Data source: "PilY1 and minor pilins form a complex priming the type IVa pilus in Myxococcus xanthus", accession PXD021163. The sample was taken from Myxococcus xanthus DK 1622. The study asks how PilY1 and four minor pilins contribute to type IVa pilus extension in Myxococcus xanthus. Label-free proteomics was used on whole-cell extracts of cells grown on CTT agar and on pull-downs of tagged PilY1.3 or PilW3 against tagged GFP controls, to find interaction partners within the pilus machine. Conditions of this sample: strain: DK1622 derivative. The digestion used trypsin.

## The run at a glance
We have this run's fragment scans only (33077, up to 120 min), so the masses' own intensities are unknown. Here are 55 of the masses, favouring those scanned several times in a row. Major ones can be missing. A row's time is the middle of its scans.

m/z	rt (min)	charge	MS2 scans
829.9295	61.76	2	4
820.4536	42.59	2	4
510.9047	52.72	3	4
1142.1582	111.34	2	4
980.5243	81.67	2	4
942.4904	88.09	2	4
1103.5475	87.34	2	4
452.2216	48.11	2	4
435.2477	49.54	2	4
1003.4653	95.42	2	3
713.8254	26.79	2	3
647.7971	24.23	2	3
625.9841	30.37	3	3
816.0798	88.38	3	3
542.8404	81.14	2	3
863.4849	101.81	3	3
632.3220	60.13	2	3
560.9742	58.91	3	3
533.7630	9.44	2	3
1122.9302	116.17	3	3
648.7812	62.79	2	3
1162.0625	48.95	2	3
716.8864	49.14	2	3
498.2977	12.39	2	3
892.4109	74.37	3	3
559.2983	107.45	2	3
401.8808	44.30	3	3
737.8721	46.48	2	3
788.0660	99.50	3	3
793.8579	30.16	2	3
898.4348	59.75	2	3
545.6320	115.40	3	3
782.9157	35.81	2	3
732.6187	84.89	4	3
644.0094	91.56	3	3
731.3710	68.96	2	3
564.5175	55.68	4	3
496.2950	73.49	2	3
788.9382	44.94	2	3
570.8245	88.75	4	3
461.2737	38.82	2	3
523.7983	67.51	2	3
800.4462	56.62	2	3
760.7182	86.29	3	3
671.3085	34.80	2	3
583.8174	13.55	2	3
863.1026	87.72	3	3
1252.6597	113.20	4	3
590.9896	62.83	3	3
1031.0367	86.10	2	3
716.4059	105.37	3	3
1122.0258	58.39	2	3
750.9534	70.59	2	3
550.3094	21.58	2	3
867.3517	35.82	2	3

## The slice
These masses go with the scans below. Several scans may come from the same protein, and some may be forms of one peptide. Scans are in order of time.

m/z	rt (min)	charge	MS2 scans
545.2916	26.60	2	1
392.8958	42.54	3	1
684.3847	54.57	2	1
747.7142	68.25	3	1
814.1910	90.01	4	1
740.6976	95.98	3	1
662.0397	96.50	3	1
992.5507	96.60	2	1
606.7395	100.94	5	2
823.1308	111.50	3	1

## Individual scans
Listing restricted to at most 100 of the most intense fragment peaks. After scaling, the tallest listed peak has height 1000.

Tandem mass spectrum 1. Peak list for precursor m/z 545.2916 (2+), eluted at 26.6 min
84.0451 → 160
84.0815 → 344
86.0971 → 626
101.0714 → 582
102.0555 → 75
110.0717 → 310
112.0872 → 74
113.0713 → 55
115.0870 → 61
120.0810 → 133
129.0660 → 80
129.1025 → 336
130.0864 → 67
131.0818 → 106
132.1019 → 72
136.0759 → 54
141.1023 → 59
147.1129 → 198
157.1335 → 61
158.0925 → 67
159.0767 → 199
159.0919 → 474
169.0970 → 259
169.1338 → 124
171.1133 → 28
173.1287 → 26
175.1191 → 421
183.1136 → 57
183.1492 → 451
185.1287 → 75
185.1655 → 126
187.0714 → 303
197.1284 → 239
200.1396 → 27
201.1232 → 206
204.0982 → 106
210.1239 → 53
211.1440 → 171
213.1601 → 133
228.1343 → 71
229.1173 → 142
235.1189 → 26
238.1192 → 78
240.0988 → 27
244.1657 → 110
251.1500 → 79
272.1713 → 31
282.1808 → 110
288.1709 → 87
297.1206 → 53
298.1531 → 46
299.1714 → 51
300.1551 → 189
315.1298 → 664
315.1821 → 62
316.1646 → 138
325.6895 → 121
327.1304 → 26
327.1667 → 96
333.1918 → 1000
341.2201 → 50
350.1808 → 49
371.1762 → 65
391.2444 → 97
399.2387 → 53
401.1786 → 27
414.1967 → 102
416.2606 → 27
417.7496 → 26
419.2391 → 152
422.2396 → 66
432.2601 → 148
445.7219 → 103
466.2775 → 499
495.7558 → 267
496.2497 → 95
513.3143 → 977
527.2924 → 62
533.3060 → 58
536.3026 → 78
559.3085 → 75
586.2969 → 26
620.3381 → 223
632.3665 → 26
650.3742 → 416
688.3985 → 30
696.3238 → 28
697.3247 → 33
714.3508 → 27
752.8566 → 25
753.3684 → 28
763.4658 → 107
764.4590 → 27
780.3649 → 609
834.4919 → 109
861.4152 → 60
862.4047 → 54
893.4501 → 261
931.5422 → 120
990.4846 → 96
Explained peaks: y1 +R = 175.1191, y3 +TG = 333.1918, y4 +V = 432.2601, y5 +T = 533.3060, y6 +S = 620.3381, y7 +C[+57.0215] = 780.3649, y8 +I = 893.4501, y9++ +P = 495.7558, b2 +VP = 197.1284, y1-NH3 = 158.0925, y3-H2O = 315.1821, y3-NH3 = 316.1646, a2 = 169.1338, PIC[+57.0215] internal = 371.1762, imm L/I = 86.0971, imm R-NH3 = 112.0872
Proposed peptide: VPIC[+57.0215]STVTGR
Estimated confidence: high

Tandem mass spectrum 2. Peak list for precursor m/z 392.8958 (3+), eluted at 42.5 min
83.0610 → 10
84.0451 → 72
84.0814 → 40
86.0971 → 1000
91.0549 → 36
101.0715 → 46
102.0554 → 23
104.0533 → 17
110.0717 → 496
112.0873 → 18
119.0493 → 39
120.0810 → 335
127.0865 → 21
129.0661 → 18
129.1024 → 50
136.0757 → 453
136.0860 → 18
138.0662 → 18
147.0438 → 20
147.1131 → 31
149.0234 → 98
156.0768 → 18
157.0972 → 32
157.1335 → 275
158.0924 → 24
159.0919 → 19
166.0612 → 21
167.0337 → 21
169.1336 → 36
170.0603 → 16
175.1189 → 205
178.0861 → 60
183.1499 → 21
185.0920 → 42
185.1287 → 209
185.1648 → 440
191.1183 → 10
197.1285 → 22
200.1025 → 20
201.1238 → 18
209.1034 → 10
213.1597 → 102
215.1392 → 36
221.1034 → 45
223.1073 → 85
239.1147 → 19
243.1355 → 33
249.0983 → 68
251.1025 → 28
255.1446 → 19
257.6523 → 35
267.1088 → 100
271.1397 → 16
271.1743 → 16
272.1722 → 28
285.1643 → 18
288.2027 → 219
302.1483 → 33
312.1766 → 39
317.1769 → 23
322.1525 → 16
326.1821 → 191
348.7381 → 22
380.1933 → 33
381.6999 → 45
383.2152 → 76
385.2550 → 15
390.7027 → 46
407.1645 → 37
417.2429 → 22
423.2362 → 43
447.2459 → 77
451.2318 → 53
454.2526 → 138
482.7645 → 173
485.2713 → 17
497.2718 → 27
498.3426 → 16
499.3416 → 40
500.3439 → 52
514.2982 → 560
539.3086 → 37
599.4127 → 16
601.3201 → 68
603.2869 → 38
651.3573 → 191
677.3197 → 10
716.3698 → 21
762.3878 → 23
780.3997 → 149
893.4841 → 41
Explained peaks: y1 +R = 175.1189, y2 +L = 288.2027, y3 +E = 417.2429, y4 +P = 514.2982, y4++ = 257.6523, y5 +H = 651.3573, y5++ = 326.1821, y6 +E = 780.3997, y6++ = 390.7027, y7 +L = 893.4841, y7++ = 447.2459, y8++ +A = 482.7645, y9++ +L = 539.3086, b2 +VL = 213.1597, y1-NH3 = 158.0924, y2-NH3 = 271.1743, y4-NH3 = 497.2718, y5-H2O++ = 317.1769, y6-H2O = 762.3878, y6-H2O++ = 381.6999, a2 = 185.1648, LA-CO internal = 157.1335, LA internal = 185.1287, LE-CO internal = 215.1392, EH-CO internal = 239.1147, LE internal = 243.1355, EH-H2O internal = 249.0983, EH internal = 267.1088, LEH internal = 380.1933, ALEH internal = 451.2318, imm E-H2O = 84.0451, imm L/I = 86.0971, imm E = 102.0554, imm H = 110.0717, imm R-NH3 = 112.0873
Proposed peptide: VLALEHPELR
Estimated confidence: high

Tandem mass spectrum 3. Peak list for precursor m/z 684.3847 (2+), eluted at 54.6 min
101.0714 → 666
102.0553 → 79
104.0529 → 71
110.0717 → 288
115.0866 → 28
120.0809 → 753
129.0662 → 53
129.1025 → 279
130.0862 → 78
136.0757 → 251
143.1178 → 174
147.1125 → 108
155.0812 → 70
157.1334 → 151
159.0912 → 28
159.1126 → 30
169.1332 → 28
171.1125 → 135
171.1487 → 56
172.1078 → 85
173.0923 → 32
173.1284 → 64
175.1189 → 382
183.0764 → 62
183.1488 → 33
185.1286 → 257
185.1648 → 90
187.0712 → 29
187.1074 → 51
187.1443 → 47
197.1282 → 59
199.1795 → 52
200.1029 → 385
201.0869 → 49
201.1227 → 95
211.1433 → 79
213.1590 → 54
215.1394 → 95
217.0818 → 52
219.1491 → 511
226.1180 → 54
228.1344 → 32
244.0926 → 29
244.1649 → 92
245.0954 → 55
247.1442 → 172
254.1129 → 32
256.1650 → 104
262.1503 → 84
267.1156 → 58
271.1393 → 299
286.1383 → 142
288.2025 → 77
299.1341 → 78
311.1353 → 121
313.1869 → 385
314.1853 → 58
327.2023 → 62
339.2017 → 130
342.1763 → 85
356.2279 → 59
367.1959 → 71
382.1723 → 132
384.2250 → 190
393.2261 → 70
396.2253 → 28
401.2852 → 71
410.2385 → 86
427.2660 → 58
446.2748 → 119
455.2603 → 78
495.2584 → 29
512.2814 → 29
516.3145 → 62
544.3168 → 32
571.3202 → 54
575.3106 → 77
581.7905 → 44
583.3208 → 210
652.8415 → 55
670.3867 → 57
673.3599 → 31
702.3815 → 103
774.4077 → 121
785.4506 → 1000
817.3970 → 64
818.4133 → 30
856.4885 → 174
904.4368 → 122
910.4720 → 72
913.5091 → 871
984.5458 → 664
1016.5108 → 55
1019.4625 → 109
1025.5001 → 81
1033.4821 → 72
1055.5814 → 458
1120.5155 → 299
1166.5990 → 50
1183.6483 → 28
Explained peaks: y1 +R = 175.1189, y2 +S = 262.1503, y4 +AL = 446.2748, y5 +E = 575.3106, y7 +PL = 785.4506, y7++ = 393.2261, y8 +A = 856.4885, y9 +G = 913.5091, y10 +A = 984.5458, y11 +A = 1055.5814, y12 +Q = 1183.6483, b2 +LA = 185.1286, b3 +Q = 313.1869, b4 +A = 384.2250, b5 +A = 455.2603, b6 +G = 512.2814, b7 +A = 583.3208, y6-H2O = 670.3867, b4-NH3 = 367.1959, b6-NH3 = 495.2584, a2 = 157.1334, a4 = 356.2279, a5 = 427.2660, AAG internal = 200.1029, GAP internal = 226.1180, AQA internal = 271.1393, GAPL internal = 339.2017, AQAA internal = 342.1763, imm Q = 101.0714, imm E = 102.0553
Proposed peptide: LAQAAGAPLEALSR
Estimated confidence: high
Probable second peptide in the scan: FVTDSDADDILR, charge 2, m/z 683.83; its peaks: b2 = 247.1442, y2 = 288.2025, y3 = 401.2852, y4 = 516.3145, y6 = 702.3815, y8 = 904.4368, y9 = 1019.4625, y10 = 1120.5155

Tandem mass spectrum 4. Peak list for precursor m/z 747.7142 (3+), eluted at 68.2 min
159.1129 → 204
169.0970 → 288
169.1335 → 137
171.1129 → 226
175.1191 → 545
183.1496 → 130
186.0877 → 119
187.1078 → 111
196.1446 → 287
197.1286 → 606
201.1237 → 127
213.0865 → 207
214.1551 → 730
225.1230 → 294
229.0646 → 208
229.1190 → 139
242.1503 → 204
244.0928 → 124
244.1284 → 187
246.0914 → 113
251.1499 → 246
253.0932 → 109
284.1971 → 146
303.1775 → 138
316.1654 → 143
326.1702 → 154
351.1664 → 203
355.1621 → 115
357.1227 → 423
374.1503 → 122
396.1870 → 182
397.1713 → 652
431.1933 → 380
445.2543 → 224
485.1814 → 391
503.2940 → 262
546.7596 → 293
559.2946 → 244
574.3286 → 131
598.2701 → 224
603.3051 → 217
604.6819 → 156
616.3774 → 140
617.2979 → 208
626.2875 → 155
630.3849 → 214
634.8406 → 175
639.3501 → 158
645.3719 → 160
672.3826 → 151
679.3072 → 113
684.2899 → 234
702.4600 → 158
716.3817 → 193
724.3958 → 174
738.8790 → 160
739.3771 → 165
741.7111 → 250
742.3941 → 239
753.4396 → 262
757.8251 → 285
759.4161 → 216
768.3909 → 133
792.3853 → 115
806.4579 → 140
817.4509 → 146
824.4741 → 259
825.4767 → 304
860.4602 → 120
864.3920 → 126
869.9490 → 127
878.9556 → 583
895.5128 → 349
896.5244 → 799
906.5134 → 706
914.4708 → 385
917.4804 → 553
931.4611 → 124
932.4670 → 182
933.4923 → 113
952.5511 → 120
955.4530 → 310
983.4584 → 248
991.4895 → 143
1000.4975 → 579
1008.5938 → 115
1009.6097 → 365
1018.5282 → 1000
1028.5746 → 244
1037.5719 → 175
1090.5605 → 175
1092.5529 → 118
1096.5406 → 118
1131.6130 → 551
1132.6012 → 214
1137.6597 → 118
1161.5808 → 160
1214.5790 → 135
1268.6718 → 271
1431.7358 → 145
Explained peaks: y1 +R = 175.1191, y3 +AG = 303.1775, y5 +AA = 445.2543, y6 +N = 559.2946, y7 +L = 672.3826, y8 +S = 759.4161, y9 +T = 860.4602, y10 +G = 917.4804, y11 +T = 1018.5282, y12 +L = 1131.6130, y13 +H = 1268.6718, y13++ = 634.8406, y14 +Y = 1431.7358, y17++ +PDI = 878.9556, y18++ +A = 914.4708, y20++ +GD = 1000.4975, b2 +QL = 242.1503, y17-H2O++ = 869.9490, y20-H2O++ = 991.4895, b2-NH3 = 225.1230, b4-H2O = 396.1870, b4-NH3 = 397.1713, b7-H2O = 679.3072, b8-H2O = 792.3853, b9-H2O = 955.4530, b10-H2O++ = 546.7596, b11-H2O++ = 603.3051, a2 = 214.1551, parent-H2O+++ = 741.7111, AP internal = 169.0970, LG internal = 171.1129, NA internal = 186.0877, SL internal = 201.1237, PD internal = 213.0865, DI internal = 229.1190, GDA internal = 244.0928, HL internal = 251.1499, PDI internal = 326.1702, PDIYHL internal = 739.3771
Proposed peptide: QLGDAPDIYHLTGTSLNAAAGR
Estimated confidence: high

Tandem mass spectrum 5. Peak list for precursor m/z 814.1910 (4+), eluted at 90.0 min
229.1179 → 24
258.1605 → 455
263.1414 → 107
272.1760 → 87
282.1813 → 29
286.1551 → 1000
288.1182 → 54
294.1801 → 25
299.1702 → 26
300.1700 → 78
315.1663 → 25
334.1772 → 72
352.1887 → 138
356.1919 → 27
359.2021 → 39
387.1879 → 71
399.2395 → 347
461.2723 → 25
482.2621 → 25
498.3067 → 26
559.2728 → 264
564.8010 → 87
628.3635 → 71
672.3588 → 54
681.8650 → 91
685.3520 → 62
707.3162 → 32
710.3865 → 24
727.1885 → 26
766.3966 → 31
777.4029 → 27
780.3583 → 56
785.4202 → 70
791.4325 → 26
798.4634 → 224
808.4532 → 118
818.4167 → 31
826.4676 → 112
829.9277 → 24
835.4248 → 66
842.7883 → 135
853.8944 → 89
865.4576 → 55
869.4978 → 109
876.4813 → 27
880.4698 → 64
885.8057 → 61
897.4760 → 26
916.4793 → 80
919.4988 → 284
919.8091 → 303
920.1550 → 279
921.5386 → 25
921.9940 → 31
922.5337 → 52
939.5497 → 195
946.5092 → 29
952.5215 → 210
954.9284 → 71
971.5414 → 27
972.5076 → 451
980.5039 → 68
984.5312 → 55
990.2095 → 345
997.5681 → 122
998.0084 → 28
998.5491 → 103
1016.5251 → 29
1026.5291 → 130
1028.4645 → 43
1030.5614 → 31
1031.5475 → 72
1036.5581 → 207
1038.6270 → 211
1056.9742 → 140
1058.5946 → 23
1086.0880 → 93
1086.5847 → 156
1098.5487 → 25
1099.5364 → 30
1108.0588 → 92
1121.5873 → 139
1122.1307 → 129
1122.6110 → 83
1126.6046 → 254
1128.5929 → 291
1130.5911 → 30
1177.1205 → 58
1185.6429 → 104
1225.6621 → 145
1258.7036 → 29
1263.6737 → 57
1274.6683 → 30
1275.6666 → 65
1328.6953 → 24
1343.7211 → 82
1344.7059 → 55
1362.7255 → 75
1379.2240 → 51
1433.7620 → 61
Explained peaks: y7 = 798.4634, y8 +A = 869.4978, y9 +Q = 997.5681, y10 +E = 1126.6046, y11 +V = 1225.6621, y12 +H = 1362.7255, y12++ = 681.8650, y13 +A = 1433.7620, y18++ = 972.5076, y19++ +K = 1036.5581, y20++ +V = 1086.0880, y22++ +QA = 1185.6429, y24++ +GV = 1263.6737, y24+++ = 842.7883, y25+++ +E = 885.8057, y26+++ +T = 919.4988, y27+++ +V = 952.5215, y28+++ +L = 990.2095, b2 +VW = 286.1551, b3 +L = 399.2395, b4 +V = 498.3067, b7 +TEG = 785.4202, b18++ = 946.5092, y12-H2O = 1344.7059, y22-NH3++ = 1177.1205, b6-H2O = 710.3865, a2 = 258.1605, VE internal = 229.1179, WL-CO internal = 272.1760, APL internal = 282.1813, TEG internal = 288.1182, VQA internal = 299.1702, WL internal = 300.1700, GVQA internal = 356.1919, VTEG internal = 387.1879, y20++ M+1 = 1086.5847
Proposed peptide: VWLVTEGVQAVKPGEQVAHVEQAPLWGLGR
Estimated confidence: high

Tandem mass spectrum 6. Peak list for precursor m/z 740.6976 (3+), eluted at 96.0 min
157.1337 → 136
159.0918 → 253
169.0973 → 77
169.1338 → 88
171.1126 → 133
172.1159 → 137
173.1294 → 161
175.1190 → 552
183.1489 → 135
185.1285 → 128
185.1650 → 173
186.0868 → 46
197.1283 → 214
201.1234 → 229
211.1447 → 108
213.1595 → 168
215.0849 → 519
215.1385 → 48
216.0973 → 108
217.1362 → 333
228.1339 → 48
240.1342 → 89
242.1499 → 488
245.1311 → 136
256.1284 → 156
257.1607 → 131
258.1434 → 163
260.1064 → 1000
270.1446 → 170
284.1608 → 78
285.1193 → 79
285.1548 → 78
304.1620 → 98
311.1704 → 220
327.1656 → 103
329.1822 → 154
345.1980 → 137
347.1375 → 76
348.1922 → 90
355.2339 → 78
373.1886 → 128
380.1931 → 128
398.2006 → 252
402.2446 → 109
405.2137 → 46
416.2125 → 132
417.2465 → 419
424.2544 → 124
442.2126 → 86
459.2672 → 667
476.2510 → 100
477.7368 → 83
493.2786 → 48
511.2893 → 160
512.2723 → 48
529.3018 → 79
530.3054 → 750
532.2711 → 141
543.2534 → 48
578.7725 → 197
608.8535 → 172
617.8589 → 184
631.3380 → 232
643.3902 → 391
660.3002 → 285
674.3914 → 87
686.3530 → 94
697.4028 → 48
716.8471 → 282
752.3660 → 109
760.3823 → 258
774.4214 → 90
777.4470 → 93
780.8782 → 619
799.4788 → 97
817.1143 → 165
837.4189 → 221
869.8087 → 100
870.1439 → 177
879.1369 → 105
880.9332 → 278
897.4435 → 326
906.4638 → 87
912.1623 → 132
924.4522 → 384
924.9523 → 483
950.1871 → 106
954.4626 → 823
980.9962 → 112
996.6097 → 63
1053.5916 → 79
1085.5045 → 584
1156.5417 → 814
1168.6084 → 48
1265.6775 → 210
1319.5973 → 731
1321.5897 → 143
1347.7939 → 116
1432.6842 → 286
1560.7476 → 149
Explained peaks: y1 +R = 175.1190, y2 +E = 304.1620, y3 +L = 417.2465, y4 +D = 532.2711, y5 +V = 631.3380, y6 +E = 760.3823, y7 +H = 897.4435, y8 +G = 954.4626, y8++ = 477.7368, y9 +M = 1085.5045, y9++ = 543.2534, y10 +A = 1156.5417, y10++ = 578.7725, y11 +Y = 1319.5973, y11++ = 660.3002, y12 +L = 1432.6842, y12++ = 716.8471, y13++ +A = 752.3660, y14 +G = 1560.7476, y14++ = 780.8782, y15++ +L = 837.4189, y16++ +S = 880.9332, y17++ +S = 924.4522, y18++ +L = 980.9962, b3 +GAM = 260.1064, b4 +L = 373.1886, b5-H2O = 442.2126, a4 = 345.1980, AL-CO internal = 157.1337, LG internal = 171.1126, LS-CO internal = 173.1294, AL internal = 185.1285, LS internal = 201.1234, ML-CO internal = 217.1362, SLG-H2O internal = 240.1342, LGA internal = 242.1499, ML internal = 245.1311, SLG internal = 258.1434, SLGA internal = 329.1822, ALY internal = 348.1922, LGAL internal = 355.2339, GALY internal = 405.2137, y17++ M+1 = 924.9523
Proposed peptide: GAMLSSLGALYAMGHEVDLER
Estimated confidence: high

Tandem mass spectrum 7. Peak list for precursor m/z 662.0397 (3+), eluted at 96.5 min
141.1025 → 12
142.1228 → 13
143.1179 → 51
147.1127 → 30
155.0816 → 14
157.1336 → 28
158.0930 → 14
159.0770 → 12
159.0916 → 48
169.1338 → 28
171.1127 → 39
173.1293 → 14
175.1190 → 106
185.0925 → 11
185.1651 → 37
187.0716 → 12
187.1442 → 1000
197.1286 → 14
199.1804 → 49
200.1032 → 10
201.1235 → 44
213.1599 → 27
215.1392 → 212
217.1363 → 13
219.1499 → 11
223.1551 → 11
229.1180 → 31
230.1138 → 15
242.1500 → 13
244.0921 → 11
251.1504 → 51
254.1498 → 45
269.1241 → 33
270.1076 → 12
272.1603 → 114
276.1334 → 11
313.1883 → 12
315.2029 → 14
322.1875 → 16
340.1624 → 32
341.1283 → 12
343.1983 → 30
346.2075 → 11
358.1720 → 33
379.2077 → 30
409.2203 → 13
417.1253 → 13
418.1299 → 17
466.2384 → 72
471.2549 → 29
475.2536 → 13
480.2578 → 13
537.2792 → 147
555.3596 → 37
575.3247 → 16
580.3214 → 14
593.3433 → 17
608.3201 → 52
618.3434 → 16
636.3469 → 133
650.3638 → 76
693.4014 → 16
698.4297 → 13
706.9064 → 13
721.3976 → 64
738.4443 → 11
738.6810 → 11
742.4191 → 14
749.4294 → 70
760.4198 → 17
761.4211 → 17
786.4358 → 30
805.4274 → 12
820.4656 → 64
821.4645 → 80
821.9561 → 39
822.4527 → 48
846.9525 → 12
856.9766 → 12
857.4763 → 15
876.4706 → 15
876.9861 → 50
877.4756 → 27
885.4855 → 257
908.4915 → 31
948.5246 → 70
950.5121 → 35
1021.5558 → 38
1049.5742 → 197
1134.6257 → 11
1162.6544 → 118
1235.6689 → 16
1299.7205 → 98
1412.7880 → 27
Explained peaks: y1 +R = 175.1190, y2 +F = 322.1875, y3 +G = 379.2077, y4 +S = 466.2384, y5 +A = 537.2792, y6 +V = 636.3469, y7 +L = 749.4294, y8 +A = 820.4656, y9 +Q = 948.5246, y10 +T = 1049.5742, y11 +L = 1162.6544, y12 +H = 1299.7205, y12++ = 650.3638, y13 +L = 1412.7880, y13++ = 706.9064, y14++ +A = 742.4191, y16++ +AS = 821.4645, y17++ +A = 856.9766, y18++ +G = 885.4855, b2 +TL = 215.1392, b3 +G = 272.1603, b4 +A = 343.1983, b9 = 822.4527, b13 = 1235.6689, b13++ = 618.3434, y1-NH3 = 158.0930, y18-H2O++ = 876.4706, y18-NH3++ = 876.9861, b2-H2O = 197.1286, b3-H2O = 254.1498, a2 = 187.1442, a4 = 315.2029, LG-CO internal = 143.1179, AS internal = 159.0770, LG internal = 171.1127, LV-CO internal = 185.1651, QA internal = 200.1032, LV internal = 213.1599, LH-CO internal = 223.1551, TQ internal = 230.1138, LGA internal = 242.1500, LH internal = 251.1504, QAL internal = 313.1883, SALH internal = 409.2203, HLTQ internal = 480.2578, y17++ M+1 = 857.4763
Proposed peptide: TLGAASALHLTQALVASGFR
Estimated confidence: high

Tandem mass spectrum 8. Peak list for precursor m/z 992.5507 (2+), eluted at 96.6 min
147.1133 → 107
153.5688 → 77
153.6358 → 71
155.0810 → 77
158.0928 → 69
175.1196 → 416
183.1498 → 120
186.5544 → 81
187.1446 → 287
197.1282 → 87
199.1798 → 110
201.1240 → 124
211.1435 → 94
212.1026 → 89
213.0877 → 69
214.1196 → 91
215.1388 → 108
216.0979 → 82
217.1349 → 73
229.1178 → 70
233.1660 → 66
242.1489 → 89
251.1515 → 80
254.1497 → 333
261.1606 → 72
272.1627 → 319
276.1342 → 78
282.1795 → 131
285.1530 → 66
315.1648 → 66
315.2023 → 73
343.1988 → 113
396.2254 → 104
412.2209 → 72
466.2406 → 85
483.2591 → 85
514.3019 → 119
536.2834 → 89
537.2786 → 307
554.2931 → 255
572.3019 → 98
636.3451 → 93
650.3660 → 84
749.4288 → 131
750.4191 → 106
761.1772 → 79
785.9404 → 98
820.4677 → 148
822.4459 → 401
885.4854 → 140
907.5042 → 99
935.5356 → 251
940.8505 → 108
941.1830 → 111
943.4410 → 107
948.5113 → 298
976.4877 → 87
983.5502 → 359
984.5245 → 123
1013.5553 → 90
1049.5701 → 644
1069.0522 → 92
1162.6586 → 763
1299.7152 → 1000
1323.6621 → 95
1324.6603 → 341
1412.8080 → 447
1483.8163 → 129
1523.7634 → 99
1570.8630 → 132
Same neutral mass as scan 7, at another charge and at about the same time. The peaks in common include scan 7's y8, y9, y10, y11, y12, y12++, y13 and y18++.
Explained peaks: y1 +R = 175.1196, y4 +SGF = 466.2406, y5 +A = 537.2786, y6 +V = 636.3451, y7 +L = 749.4288, y8 +A = 820.4677, y9 +Q = 948.5113, y10 +T = 1049.5701, y11 +L = 1162.6586, y12 +H = 1299.7152, y12++ = 650.3660, y13 +L = 1412.8080, y14 +A = 1483.8163, y15 +S = 1570.8630, y15++ = 785.9404, y18++ +GAA = 885.4854, b2 +TL = 215.1388, b3 +G = 272.1627, b4 +A = 343.1988, b7 +ASA = 572.3019, b9 +LH = 822.4459, b10 +L = 935.5356, y1-NH3 = 158.0928, b2-H2O = 197.1282, b3-H2O = 254.1497, b5-H2O = 396.2254, b6-H2O = 483.2591, b7-H2O = 554.2931, a2 = 187.1446, a4 = 315.2023, parent-H2O++ = 983.5502, ASG internal = 216.0979, LGA internal = 242.1489, LH internal = 251.1515, VASG internal = 315.1648
Proposed peptide: TLGAASALHLTQALVASGFR
Estimated confidence: high

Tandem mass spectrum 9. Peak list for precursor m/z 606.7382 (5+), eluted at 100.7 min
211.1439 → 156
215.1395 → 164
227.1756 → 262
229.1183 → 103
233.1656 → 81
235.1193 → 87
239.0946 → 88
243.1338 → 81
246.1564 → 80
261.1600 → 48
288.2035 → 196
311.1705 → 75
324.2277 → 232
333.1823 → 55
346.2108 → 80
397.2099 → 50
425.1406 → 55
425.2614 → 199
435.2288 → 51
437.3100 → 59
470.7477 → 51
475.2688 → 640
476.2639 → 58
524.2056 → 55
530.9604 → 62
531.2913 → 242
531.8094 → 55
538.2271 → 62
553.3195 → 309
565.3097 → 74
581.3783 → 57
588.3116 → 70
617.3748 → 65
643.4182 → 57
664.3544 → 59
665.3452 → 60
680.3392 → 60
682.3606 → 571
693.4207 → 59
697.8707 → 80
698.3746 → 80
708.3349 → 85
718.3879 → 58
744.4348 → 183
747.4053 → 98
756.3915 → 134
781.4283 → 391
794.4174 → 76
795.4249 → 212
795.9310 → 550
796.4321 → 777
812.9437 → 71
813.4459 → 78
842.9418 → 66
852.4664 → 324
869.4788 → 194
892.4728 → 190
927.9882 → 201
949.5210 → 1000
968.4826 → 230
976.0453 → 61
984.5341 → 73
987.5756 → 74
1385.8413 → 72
Explained peaks: y2 +LR = 288.2035, y3 +H = 425.2614, y4 +Q = 553.3195, y5 +E = 682.3606, y6 +V = 781.4283, y7 +A = 852.4664, y8 +P = 949.5210, y8++ = 475.2688, y9++ +L = 531.8094, y12 +PIL = 1385.8413, y12++ = 693.4207, b7 = 708.3349, b9 +LF = 968.4826, b17++ = 927.9882, b18++ +L = 984.5341, y5-H2O = 664.3544, y5-NH3 = 665.3452, a7 = 680.3392, PI internal = 211.1439, IE-CO internal = 215.1395, IL internal = 227.1756, DL internal = 229.1183, LF-CO internal = 233.1656, PH internal = 235.1193, IE internal = 243.1338, LF internal = 261.1600, PIL internal = 324.2277, PAVE internal = 397.2099, DGHD internal = 425.1406, PILL internal = 437.3100
Proposed peptide: LAVDGHDLFIELSPHPILLPAVEQHLR
Estimated confidence: fairly high

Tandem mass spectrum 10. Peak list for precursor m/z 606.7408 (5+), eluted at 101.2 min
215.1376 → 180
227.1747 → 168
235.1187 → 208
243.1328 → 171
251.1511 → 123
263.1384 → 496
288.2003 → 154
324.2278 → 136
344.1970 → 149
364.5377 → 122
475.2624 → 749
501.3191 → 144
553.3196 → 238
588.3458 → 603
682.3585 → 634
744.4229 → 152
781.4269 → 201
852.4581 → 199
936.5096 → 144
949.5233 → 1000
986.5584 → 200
Same precursor as scan 9. Recurring here: scan 9's y2, y4, y5, y6, y7, y8 and y8++.
Explained peaks: y2 +LR = 288.2003, y4 +QH = 553.3196, y5 +E = 682.3585, y6 +V = 781.4269, y7 +A = 852.4581, y8 +P = 949.5233, y8++ = 475.2624, y10++ +LL = 588.3458, IE-CO internal = 215.1376, IL internal = 227.1747, PH internal = 235.1187, IE internal = 243.1328, HL internal = 251.1511, PIL internal = 324.2278
Proposed peptide: LAVDGHDLFIELSPHPILLPAVEQHLR
Estimated confidence: fairly high

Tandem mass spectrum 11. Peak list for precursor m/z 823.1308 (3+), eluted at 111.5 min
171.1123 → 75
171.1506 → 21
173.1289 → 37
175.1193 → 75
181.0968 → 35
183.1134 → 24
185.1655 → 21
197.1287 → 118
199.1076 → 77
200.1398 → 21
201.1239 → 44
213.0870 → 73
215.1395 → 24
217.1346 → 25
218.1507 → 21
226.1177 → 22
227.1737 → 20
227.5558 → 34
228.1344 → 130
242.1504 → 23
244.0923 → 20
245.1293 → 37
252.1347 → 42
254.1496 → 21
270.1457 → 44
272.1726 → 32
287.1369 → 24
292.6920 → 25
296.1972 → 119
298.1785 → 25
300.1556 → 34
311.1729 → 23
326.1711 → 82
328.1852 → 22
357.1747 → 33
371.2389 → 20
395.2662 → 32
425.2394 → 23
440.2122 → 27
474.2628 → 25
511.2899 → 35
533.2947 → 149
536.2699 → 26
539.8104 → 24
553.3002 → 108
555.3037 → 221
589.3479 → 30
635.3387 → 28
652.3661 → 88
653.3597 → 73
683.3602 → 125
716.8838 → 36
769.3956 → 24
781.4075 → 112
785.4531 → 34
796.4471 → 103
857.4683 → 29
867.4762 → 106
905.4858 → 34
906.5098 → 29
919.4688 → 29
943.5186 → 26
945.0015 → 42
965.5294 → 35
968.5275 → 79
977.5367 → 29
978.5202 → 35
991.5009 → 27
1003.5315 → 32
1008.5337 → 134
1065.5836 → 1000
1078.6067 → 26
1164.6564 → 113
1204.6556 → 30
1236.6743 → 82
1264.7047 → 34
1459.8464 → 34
Explained peaks: y1 +R = 175.1193, y2 +P = 272.1726, y4 +PW = 555.3037, y5 +Q = 683.3602, y6 +L = 796.4471, y7 +A = 867.4762, y8 +T = 968.5275, y9 +P = 1065.5836, y9++ = 533.2947, y10 +V = 1164.6564, y13 +PVV = 1459.8464, b2 +LN = 228.1344, b4 +PD = 440.2122, b5 +I = 553.3002, b6 +V = 652.3661, b10 = 1008.5337, b12 +PV = 1204.6556, y15-H2O++ = 785.4531, b5-NH3 = 536.2699, b6-NH3 = 635.3387, b10-NH3 = 991.5009, a2 = 200.1398, PT-CO internal = 171.1123, PT-H2O internal = 181.0968, PV internal = 197.1287, PT internal = 199.1076, PD internal = 213.0870, QP internal = 226.1177, LQ internal = 242.1504, DGA internal = 244.0923, PTA-H2O internal = 252.1347, PTA internal = 270.1457, PVV internal = 296.1972, VPT internal = 298.1785, PDI internal = 326.1711, DIV internal = 328.1852, LDGA internal = 357.1747, PVVV internal = 395.2662, PDIV internal = 425.2394, PTALQ internal = 511.2899
Proposed peptide: LNPDIVLDGAPVVVPTALQPWPR
Estimated confidence: high

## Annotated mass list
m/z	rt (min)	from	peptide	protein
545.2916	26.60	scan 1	VPIC[+57.0215]STVTGR	Polyketide synthase (Q1D3S7)
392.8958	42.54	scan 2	VLALEHPELR	Polyketide synthase (Q1D3S7)
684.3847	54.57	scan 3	LAQAAGAPLEALSR	Purine nucleoside phosphorylase (Q84FA5)
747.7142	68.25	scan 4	QLGDAPDIYHLTGTSLNAAAGR	Polyketide synthase (Q1D3S7)
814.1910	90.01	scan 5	VWLVTEGVQAVKPGEQVAHVEQAPLWGLGR	Polyketide synthase (Q1D3S7)
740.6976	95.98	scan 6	GAMLSSLGALYAMGHEVDLER	Polyketide synthase (Q1D3S7)
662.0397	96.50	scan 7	TLGAASALHLTQALVASGFR	Polyketide synthase (Q1D3S7)
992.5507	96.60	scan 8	TLGAASALHLTQALVASGFR	Polyketide synthase (Q1D3S7)
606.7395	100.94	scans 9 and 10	LAVDGHDLFIELSPHPILLPAVEQHLR	Polyketide synthase (Q1D3S7)
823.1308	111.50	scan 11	LNPDIVLDGAPVVVPTALQPWPR	Polyketide synthase (Q1D3S7)

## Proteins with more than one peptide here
- Scans 1, 2, 4, 5, 6, 7, 8, 9, 10 and 11: 8 peptides of Polyketide synthase (MXAN_4528, Q1D3S7). These scans cover residues 170-191, 415-437, 786-795, 824-850, 870-890, 1337-1356 and 1361-1400 of its 1857 residues.